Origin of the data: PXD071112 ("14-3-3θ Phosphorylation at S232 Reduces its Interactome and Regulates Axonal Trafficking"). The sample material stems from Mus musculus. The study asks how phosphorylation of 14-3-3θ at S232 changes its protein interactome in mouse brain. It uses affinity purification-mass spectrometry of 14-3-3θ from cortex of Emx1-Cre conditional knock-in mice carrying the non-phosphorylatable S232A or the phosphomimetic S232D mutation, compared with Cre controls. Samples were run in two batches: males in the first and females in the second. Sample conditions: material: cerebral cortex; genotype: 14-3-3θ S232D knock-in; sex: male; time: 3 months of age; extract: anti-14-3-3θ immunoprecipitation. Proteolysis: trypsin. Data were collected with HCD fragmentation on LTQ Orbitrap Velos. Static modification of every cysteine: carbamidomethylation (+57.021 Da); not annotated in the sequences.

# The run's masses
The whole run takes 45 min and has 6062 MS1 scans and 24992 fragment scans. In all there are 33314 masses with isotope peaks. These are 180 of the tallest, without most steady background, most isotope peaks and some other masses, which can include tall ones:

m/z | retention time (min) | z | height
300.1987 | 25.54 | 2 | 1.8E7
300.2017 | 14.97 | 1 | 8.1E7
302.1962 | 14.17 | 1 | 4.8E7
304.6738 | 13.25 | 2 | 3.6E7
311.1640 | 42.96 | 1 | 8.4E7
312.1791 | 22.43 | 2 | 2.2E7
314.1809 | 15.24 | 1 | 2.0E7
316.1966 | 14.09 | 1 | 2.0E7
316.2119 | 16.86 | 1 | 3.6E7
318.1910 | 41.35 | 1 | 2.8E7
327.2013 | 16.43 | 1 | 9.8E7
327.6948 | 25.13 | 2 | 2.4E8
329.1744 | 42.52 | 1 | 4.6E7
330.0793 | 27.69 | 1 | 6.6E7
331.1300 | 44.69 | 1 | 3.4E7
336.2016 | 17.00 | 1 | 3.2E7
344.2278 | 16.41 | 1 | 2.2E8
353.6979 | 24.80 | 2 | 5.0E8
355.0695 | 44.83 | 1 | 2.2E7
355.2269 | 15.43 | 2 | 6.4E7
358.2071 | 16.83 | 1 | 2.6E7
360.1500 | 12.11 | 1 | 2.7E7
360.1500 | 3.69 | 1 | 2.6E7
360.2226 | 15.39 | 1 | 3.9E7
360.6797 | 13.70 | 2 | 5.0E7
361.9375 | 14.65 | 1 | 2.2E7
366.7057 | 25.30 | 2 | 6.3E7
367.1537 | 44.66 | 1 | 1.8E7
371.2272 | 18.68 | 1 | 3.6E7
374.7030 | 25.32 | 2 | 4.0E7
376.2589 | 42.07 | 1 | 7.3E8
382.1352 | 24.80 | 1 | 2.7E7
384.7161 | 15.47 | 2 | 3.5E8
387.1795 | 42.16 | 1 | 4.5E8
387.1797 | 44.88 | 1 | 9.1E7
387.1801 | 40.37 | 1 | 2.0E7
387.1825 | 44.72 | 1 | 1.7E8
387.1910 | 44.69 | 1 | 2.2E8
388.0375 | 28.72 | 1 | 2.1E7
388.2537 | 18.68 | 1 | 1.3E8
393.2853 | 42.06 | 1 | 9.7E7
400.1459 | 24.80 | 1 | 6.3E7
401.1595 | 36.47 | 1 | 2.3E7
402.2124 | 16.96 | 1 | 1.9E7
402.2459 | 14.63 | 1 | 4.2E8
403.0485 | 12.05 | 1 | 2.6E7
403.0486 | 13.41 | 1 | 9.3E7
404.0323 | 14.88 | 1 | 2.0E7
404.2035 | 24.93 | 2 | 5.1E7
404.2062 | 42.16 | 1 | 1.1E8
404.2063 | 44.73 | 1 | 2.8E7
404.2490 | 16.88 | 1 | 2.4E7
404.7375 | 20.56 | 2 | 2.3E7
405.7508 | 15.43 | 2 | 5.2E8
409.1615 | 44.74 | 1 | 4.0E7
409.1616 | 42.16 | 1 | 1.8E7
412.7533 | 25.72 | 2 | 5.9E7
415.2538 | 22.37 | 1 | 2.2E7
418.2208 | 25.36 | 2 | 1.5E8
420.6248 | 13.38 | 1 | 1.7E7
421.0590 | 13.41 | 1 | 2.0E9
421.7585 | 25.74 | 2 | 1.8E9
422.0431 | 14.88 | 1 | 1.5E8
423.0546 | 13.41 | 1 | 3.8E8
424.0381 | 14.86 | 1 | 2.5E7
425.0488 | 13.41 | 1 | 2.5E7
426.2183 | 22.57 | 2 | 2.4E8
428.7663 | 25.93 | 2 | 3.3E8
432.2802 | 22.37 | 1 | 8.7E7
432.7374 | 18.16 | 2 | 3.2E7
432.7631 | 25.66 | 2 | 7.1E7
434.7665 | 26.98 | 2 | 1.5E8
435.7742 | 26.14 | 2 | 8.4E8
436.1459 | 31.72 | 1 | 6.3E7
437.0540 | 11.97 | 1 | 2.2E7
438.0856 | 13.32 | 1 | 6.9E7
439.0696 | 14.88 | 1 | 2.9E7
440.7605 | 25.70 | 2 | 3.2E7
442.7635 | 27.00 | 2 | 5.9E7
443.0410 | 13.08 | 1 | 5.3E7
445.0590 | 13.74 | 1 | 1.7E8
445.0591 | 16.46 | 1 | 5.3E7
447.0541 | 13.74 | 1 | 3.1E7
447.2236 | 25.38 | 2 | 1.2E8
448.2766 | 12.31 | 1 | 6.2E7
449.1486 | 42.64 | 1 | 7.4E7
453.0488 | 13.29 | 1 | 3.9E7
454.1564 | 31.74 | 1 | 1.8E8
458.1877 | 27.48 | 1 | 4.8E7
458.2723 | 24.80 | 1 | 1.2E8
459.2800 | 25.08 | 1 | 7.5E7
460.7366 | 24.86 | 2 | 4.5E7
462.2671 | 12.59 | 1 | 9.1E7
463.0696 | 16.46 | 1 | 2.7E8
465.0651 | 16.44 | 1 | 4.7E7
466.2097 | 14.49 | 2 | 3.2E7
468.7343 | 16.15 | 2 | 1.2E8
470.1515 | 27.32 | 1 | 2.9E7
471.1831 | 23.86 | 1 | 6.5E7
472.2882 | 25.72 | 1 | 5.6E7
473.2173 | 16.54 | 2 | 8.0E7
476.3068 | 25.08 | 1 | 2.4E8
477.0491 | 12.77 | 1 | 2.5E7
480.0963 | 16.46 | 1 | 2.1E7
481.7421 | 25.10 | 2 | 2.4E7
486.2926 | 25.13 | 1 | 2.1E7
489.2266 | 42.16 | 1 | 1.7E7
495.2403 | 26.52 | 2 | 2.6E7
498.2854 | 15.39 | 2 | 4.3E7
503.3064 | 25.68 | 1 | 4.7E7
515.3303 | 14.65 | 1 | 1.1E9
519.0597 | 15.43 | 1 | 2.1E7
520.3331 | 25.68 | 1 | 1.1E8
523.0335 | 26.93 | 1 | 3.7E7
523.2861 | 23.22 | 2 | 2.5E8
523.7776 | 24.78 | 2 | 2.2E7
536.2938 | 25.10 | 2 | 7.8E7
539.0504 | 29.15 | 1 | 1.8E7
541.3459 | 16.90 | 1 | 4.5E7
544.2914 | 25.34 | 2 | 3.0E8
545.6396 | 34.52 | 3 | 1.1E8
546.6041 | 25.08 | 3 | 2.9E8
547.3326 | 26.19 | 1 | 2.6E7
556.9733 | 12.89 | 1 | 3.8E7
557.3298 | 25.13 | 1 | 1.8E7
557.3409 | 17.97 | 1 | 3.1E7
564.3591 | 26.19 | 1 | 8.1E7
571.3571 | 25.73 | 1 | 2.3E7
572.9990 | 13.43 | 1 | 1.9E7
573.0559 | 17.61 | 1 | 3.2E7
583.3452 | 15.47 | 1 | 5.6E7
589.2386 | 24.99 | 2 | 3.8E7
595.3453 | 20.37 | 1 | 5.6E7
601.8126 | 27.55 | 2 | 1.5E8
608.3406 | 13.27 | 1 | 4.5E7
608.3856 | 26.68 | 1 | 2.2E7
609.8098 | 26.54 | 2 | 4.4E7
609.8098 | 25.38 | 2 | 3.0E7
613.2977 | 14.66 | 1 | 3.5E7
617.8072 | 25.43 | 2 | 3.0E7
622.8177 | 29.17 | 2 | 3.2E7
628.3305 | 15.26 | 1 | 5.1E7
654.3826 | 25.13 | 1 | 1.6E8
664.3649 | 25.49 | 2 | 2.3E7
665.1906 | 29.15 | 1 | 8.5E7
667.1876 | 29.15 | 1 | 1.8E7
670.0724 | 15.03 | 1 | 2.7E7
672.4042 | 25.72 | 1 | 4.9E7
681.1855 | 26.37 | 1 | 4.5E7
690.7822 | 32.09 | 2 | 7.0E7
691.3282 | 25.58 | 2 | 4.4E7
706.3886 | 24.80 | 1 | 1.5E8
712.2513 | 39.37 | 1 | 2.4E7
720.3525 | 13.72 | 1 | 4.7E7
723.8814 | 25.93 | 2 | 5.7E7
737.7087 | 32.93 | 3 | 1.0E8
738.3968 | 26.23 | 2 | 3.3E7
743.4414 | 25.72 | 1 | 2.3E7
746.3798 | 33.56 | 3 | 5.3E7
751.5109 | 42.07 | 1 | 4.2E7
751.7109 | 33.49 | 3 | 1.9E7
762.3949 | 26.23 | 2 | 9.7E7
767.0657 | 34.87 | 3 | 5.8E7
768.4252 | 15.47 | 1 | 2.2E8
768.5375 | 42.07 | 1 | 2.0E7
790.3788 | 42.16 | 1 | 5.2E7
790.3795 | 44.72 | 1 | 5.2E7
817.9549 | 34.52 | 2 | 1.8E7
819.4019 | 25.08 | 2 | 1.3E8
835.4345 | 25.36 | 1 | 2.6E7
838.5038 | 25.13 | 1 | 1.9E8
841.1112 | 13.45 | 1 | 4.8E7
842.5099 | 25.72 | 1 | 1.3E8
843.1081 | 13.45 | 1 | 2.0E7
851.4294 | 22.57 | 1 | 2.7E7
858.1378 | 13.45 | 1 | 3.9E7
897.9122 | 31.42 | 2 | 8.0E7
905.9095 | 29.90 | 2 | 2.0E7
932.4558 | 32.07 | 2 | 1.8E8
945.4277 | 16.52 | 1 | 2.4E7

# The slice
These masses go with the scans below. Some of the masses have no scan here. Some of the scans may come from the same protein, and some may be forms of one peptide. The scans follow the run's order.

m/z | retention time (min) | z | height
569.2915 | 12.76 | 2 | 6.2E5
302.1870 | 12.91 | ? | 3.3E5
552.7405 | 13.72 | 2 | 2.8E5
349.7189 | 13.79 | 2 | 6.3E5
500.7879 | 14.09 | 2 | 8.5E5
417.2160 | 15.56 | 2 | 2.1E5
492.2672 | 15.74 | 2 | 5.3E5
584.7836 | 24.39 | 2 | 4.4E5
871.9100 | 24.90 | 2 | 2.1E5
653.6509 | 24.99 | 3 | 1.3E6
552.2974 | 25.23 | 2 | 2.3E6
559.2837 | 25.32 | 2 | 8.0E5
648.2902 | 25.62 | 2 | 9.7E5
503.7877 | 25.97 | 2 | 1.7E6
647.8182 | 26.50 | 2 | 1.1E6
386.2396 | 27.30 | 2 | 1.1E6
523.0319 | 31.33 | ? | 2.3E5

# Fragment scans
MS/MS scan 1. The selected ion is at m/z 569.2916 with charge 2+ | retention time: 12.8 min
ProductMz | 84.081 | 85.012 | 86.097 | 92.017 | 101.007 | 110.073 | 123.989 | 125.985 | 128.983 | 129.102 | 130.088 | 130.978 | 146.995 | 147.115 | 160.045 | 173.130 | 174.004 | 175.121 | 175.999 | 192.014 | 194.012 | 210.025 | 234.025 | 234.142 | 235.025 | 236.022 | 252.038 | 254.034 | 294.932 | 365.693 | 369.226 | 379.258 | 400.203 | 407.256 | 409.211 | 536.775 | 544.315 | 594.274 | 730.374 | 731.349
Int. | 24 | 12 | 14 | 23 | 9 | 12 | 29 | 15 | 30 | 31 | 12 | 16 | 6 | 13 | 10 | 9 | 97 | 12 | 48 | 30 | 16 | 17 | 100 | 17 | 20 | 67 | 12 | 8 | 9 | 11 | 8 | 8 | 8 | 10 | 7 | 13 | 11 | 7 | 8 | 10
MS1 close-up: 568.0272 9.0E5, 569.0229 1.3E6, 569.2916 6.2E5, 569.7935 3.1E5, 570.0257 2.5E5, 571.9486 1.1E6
Likeliest peptide: RHIHGESSSK, 99%
Interpreted peaks:
84.081: K-17 immonium
86.097: L/I immonium
110.073: H immonium
129.102: y1-18
130.088: y1-17
147.115: y1
234.142: y2
365.693: b6(2+)
379.258: a3
400.203: b7-18(2+)
407.256: b3
409.211: b7(2+)
544.315: b4
594.274: y6
730.374: b6
731.349: y7

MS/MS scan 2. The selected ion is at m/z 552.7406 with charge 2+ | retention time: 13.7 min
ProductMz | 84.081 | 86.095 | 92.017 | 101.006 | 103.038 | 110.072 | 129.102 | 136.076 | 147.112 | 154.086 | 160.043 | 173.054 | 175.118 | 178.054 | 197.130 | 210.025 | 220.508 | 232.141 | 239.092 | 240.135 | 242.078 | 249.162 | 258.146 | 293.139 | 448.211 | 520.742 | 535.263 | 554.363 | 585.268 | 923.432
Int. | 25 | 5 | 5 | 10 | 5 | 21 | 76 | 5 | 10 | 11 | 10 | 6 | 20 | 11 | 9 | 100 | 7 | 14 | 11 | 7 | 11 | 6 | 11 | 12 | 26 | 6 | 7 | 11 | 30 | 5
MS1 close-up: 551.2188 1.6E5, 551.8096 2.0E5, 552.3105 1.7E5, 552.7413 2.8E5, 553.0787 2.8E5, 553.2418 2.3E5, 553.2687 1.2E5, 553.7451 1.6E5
Likeliest peptide: DGSM[Oxidation]LHSEGR, 99%
Interpreted peaks:
86.095: L/I immonium
110.072: H immonium
173.054: b2
175.118: y1
232.141: y2
242.078: b3-18
293.139: y5(2+)
448.211: y4
520.742: precursor-64(2+)
585.268: y5

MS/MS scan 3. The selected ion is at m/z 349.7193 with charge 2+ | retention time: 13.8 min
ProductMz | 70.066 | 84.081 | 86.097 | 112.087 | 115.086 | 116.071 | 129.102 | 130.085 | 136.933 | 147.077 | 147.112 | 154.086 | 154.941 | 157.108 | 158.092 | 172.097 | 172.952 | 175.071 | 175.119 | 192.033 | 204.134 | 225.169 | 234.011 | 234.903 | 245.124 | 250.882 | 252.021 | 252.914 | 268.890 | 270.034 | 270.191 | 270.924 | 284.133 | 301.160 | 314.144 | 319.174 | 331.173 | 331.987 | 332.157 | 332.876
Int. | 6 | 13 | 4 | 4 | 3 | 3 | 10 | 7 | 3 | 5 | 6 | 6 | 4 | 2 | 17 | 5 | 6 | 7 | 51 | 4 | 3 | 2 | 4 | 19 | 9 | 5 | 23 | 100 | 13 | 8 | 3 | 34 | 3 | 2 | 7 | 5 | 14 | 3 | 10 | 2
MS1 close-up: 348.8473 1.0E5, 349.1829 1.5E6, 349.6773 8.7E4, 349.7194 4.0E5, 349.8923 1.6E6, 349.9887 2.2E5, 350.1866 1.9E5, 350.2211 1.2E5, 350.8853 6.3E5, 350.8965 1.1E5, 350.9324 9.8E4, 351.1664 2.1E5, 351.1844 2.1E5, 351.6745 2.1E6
Likeliest peptide: not identified

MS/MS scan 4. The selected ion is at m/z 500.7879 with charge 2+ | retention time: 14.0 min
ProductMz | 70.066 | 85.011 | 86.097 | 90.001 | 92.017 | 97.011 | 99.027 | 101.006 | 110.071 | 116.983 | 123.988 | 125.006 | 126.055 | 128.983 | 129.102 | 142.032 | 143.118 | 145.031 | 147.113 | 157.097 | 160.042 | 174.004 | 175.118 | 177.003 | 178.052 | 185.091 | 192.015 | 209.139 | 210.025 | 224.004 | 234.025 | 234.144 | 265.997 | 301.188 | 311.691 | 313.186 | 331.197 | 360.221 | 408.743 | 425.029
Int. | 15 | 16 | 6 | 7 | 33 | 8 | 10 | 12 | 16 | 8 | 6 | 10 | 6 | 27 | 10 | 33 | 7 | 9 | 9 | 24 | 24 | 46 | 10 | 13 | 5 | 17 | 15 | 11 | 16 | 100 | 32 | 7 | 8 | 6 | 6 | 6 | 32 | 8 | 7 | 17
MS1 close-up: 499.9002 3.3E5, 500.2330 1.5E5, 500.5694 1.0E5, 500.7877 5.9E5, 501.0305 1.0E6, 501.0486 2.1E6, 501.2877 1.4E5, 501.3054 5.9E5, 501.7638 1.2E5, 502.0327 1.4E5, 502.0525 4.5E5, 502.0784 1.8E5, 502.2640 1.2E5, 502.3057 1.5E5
Likeliest peptide: SPPPPPPRR, 35% or [Acetyl]-AAPRAFGIR, 25% or something else, 40%
The evidence is split between these peptides.
Interpreted peaks for the leading candidate:
70.066: P immonium
157.097: a2
175.118: y1
185.091: b2
311.691: y5(2+)
360.221: y6(2+)
408.743: y7(2+)

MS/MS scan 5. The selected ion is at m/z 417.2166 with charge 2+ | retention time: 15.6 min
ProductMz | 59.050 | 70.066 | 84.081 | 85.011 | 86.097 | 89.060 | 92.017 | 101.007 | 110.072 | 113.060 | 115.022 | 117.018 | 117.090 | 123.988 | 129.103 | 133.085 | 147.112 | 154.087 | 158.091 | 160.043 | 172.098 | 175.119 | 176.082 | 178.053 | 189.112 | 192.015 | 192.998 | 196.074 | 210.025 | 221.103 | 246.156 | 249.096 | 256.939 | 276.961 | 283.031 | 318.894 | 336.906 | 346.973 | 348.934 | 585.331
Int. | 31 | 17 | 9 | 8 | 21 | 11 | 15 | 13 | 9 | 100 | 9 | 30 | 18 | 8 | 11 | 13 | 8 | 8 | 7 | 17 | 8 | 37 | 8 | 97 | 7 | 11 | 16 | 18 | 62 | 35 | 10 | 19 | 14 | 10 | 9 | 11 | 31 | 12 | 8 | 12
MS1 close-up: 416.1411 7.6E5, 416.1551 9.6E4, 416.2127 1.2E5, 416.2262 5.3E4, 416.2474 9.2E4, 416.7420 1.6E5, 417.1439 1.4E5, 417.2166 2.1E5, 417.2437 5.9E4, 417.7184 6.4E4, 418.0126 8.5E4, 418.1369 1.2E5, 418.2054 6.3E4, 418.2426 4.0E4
Likeliest peptide: [Gln->pyro-Glu]-QHPIEAR, 95%
Interpreted peaks:
70.066: P immonium
86.097: L/I immonium
110.072: H immonium
158.091: y1-17
175.119: y1
221.103: a2
246.156: y2
249.096: b2
585.331: y5

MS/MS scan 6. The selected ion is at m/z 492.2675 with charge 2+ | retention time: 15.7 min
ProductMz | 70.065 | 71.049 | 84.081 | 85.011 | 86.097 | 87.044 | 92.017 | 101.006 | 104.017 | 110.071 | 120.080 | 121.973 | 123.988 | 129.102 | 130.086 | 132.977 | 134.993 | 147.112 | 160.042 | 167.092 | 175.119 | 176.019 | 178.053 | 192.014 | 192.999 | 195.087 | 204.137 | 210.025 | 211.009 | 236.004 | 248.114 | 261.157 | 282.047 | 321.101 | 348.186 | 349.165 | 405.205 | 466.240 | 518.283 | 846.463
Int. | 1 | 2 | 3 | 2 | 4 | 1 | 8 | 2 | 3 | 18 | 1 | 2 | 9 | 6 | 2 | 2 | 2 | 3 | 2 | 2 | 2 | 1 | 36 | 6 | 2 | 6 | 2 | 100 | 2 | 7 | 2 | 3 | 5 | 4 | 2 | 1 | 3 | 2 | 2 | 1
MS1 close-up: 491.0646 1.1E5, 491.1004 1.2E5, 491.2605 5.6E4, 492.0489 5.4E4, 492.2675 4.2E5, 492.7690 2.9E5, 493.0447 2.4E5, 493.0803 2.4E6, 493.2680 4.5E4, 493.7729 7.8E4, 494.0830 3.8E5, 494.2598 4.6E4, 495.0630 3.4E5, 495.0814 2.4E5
Likeliest peptide: HGATVLGSGGK, 99%
Interpreted peaks:
84.081: K-17 immonium
86.097: L/I immonium
110.071: H immonium
129.102: y1-18
130.086: y1-17
147.112: y1
167.092: a2
195.087: b2
204.137: y2
248.114: b3-18
261.157: y3
348.186: y4
349.165: b4-18
405.205: y5
466.240: b5
518.283: y6
846.463: y10

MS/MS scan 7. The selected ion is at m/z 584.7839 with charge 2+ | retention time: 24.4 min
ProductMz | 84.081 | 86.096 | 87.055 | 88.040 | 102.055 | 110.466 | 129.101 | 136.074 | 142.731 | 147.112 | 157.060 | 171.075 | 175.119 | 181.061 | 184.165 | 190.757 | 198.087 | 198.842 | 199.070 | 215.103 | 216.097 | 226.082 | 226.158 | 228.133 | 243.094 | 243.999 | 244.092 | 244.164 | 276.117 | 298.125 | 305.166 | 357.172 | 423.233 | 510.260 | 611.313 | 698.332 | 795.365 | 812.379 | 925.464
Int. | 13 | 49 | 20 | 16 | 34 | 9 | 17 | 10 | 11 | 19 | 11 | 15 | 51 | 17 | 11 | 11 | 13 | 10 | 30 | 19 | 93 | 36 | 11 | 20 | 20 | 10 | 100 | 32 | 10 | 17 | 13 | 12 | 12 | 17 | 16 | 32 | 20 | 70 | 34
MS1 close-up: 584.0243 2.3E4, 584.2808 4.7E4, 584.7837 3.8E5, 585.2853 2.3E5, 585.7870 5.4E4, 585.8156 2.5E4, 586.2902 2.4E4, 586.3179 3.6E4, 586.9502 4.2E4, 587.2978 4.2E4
Likeliest peptide: NEINSTSTFR, 99%
Interpreted peaks:
86.096: L/I immonium
87.055: a1
102.055: E immonium
175.119: y1
216.097: a2
226.082: b2-18
228.133: int(IN)
244.092: b2
276.117: int(STS)
305.166: y2-17
357.172: b3
423.233: y3
510.260: y4
611.313: y5
698.332: y6
795.365: y7-17
812.379: y7
925.464: y8

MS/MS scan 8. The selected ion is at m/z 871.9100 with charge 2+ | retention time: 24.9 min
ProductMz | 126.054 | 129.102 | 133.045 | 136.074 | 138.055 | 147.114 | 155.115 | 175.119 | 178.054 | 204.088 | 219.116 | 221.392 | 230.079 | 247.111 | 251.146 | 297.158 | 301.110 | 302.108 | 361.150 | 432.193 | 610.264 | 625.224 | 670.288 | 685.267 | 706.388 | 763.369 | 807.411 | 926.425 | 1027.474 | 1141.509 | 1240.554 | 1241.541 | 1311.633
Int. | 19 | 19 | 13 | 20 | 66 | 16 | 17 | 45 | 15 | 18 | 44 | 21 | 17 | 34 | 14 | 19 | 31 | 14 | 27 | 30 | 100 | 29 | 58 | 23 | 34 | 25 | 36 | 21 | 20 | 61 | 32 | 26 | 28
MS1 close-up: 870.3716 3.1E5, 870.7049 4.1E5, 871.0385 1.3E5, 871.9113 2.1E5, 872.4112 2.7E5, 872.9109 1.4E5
Likeliest peptide: M[Oxidation]VNAAVNTYSAAQSGSR, 99%
Interpreted peaks:
136.074: Y immonium
175.119: y1
219.116: a2
247.111: b2
297.158: b3-64
361.150: b3
432.193: b4
763.369: y8
926.425: y9
1027.474: y10
1141.509: y11
1311.633: y13

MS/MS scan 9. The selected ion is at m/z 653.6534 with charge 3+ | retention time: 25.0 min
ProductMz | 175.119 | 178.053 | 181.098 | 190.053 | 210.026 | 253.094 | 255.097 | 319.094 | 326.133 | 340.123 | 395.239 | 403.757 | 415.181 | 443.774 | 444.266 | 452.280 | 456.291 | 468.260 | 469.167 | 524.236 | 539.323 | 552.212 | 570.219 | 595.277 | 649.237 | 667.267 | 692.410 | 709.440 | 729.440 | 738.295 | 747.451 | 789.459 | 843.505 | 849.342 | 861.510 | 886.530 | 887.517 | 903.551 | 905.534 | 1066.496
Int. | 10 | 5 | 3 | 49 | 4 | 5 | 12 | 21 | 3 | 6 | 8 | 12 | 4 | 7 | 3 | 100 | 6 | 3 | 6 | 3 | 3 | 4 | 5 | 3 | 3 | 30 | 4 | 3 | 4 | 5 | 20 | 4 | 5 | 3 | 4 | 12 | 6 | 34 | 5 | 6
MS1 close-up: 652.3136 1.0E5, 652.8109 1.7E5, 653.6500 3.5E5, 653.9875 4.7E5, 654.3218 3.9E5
Likeliest peptide: [Acetyl]-M[Oxidation]EAPTESHDPPPRPLAR, 90%
Interpreted peaks:
175.119: y1
190.053: b1
253.094: int(HD)
255.097: b2-64
319.094: b2
326.133: b3-64
340.123: int(SHD)
395.239: y7-17(2+)
403.757: y7(2+)
415.181: int(PTES)
452.280: y8(2+)
456.291: y4
469.167: b4-18
524.236: b5-64
570.219: b5-18
667.267: int(PTESHD)
692.410: y6-17
709.440: y6
886.530: y8-17
903.551: y8

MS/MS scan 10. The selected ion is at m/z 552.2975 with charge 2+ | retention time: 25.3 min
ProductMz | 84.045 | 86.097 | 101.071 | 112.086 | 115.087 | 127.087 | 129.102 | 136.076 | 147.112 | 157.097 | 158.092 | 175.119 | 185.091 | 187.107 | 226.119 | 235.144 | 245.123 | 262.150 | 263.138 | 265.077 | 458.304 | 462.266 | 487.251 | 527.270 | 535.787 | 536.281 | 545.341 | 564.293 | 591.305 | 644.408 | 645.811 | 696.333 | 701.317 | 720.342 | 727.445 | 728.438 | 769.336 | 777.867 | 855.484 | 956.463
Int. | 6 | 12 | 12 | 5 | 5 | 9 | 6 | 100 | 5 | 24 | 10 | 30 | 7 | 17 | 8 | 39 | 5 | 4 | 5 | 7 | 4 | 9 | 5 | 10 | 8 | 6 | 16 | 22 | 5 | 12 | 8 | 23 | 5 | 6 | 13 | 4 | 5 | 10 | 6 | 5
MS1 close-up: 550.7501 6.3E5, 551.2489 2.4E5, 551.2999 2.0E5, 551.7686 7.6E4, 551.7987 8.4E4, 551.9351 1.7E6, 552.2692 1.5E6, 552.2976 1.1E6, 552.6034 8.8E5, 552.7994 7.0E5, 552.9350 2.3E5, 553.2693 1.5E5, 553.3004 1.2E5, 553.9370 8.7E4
Likeliest peptide: SPQM[Oxidation]VSAIVR, 99%
Interpreted peaks:
84.045: Q-17 immonium
86.097: L/I immonium
101.071: Q immonium
112.086: R-17 immonium
157.097: a2
158.092: y1-17
175.119: y1
185.091: b2
458.304: y4
545.341: y5
644.408: y6
727.445: y7-64

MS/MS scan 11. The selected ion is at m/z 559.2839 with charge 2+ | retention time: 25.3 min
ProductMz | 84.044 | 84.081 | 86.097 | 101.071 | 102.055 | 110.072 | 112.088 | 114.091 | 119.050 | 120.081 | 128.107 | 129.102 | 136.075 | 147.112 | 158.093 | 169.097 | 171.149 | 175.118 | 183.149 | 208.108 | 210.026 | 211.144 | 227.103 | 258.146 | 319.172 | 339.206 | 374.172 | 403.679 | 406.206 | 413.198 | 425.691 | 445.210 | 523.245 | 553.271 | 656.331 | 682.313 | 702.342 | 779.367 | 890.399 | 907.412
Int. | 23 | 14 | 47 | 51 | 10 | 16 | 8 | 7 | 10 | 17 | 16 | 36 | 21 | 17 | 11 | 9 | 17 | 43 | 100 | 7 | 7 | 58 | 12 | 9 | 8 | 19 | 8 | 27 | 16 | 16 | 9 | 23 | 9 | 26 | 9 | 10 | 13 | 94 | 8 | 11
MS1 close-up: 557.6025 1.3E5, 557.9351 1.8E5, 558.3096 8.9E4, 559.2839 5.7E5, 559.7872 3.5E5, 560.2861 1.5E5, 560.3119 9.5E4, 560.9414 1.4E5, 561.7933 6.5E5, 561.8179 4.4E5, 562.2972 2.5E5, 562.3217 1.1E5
Likeliest peptide: PLQPEFSGSR, 99%
Interpreted peaks:
84.044: E-18 immonium
86.097: L/I immonium
101.071: Q immonium
102.055: E immonium
112.088: R-17 immonium
120.081: F immonium
158.093: y1-17
175.118: y1
183.149: a2
211.144: b2
227.103: int(PE)
319.172: y3
339.206: b3
374.172: int(PEF)
406.206: y4
445.210: y8-18(2+)
553.271: y5
682.313: y6
779.367: y7
890.399: y8-17
907.412: y8

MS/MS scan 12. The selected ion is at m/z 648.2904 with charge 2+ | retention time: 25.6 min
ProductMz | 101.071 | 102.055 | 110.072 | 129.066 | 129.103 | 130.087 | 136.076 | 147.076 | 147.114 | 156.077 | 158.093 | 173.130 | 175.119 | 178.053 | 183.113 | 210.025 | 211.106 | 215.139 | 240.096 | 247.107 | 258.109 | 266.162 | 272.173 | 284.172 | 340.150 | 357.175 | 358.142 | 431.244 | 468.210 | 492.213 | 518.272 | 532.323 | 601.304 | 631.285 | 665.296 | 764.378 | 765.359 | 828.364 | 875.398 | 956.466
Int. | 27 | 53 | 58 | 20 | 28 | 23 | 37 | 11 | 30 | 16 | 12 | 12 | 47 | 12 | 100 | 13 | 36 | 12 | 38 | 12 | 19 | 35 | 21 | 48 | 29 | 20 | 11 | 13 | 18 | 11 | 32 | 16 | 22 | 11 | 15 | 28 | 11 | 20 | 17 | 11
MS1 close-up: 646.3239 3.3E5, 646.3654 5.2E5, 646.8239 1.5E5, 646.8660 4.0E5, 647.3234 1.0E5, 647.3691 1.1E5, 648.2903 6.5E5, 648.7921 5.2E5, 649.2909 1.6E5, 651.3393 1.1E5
Likeliest peptide: [Gln->pyro-Glu]-QVEQYM[Oxidation]SFHK, 99%
Interpreted peaks:
101.071: Q immonium
102.055: E immonium
110.072: H immonium
129.103: y1-18
130.087: y1-17
136.076: Y immonium
147.114: y1
183.113: a2
211.106: b2
240.096: int(EQ-18)
258.109: int(EQ)
266.162: y2-18
284.172: y2
340.150: b3
357.175: int(VEQ)
431.244: y3
468.210: b4
518.272: y4
665.296: y5
764.378: y6-64
828.364: y6

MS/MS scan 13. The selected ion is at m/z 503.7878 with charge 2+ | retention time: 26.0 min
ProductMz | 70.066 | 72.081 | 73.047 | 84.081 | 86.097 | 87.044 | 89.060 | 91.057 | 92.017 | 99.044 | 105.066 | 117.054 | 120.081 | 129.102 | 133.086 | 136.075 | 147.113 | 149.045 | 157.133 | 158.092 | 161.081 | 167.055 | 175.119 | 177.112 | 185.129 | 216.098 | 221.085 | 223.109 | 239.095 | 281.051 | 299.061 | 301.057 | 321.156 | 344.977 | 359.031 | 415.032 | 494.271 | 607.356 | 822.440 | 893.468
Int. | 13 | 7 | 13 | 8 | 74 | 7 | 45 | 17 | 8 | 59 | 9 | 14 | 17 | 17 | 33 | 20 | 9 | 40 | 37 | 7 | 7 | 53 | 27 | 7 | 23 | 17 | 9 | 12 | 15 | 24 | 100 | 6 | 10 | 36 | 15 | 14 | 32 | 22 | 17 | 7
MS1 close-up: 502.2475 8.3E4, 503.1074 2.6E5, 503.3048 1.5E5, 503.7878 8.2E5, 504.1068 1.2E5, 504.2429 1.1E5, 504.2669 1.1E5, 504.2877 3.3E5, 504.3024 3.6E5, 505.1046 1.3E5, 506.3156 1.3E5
Likeliest peptide: LASQLGVYR, 99%
Interpreted peaks:
72.081: V immonium
86.097: L/I immonium
136.075: Y immonium
157.133: a2
158.092: y1-17
175.119: y1
185.129: b2
321.156: y2-17
494.271: y4
607.356: y5
822.440: y7
893.468: y8

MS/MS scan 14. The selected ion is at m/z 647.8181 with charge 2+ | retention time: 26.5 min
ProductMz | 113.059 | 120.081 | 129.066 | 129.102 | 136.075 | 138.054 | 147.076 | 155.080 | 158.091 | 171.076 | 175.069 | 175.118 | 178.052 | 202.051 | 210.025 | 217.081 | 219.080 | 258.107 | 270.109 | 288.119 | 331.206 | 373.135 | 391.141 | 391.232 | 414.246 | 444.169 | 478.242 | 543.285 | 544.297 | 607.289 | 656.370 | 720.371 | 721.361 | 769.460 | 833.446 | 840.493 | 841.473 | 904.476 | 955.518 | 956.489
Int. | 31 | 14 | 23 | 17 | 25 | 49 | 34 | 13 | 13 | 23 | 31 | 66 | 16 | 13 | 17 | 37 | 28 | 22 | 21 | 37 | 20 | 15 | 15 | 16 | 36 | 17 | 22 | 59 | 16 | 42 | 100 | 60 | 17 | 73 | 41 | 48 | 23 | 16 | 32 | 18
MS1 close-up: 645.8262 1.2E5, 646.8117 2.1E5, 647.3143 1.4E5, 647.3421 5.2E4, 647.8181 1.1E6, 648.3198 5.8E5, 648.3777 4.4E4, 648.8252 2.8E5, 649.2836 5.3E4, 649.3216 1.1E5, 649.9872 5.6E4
Likeliest peptide: SSTDALIEM[Oxidation]GVR, 99%
Interpreted peaks:
147.076: a2
158.091: y1-17
175.069: b2
175.118: y1
258.107: b3-18
288.119: int(TDA)
331.206: y3
373.135: b4-18
391.141: b4
414.246: y4-64
444.169: b5-18
478.242: y4
543.285: y5-64
607.289: y5
656.370: y6-64
720.371: y6
833.446: y7
904.476: y8
955.518: y9-64

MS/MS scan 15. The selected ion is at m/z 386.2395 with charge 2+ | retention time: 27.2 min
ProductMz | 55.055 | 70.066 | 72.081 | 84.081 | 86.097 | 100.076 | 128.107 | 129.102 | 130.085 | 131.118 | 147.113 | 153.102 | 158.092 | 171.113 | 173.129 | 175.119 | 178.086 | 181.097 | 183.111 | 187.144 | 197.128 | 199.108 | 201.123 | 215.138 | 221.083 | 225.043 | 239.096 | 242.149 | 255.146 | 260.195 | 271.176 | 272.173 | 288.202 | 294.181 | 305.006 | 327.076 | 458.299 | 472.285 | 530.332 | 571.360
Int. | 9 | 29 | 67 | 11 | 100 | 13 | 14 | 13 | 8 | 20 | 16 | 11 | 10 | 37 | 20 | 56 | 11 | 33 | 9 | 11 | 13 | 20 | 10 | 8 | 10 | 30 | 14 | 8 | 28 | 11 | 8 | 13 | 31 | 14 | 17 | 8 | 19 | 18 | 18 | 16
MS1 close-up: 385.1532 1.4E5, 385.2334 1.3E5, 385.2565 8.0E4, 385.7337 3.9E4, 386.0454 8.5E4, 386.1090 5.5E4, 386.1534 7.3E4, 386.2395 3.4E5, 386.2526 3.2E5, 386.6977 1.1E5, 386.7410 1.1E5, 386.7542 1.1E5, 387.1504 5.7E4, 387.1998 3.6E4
Likeliest peptide: VAALELR, 65% or something else, 35%
Interpreted peaks:
72.081: V immonium
86.097: L/I immonium
153.102: b2-18
158.092: y1-17
171.113: b2
175.119: y1
242.149: b3
271.176: y2-17
288.202: y2
530.332: y4

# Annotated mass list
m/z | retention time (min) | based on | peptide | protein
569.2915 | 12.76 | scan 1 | RHIHGESSSK | Rims1
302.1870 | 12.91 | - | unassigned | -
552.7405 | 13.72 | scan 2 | DGSM[Oxidation]LHSEGR | Speg
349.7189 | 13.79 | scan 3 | unassigned | -
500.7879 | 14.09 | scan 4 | SPPPPPPRR (only a guess) | Srcin1, if the peptide is right
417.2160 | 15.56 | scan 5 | [Gln->pyro-Glu]-QHPIEAR | Hectd4
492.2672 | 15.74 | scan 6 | HGATVLGSGGK | Herc1
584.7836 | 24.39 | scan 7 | NEINSTSTFR | Ahi1
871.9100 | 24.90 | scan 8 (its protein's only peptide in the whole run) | M[Oxidation]VNAAVNTYSAAQSGSR | Nyap2 (rests on one peptide)
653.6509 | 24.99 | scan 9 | [Acetyl]-M[Oxidation]EAPTESHDPPPRPLAR | Tiam2
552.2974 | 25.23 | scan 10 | SPQM[Oxidation]VSAIVR | Ctnnb1
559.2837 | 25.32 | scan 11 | PLQPEFSGSR | Speg
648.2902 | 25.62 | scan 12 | [Gln->pyro-Glu]-QVEQYM[Oxidation]SFHK | Hcn2 (or a close relative)
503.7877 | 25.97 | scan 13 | LASQLGVYR | Bcr
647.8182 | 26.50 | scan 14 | SSTDALIEM[Oxidation]GVR | Herc1
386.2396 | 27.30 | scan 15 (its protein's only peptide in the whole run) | VAALELR (uncertain) | Tgm7, if the peptide is right (rests on one peptide)
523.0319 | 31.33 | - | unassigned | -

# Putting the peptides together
- Scans 2 and 11: 2 peptides of Striated muscle-specific serine/threonine-protein kinase (Speg, Q62407). These scans cover residues 763-772 and 1943-1952 of its 3262 residues.
- Scans 6 and 14: 2 peptides of HECT-type E3 ubiquitin transferase (Herc1, E9PZP8). These scans cover residues 152-163 and 2812-2822 of its 4859 residues.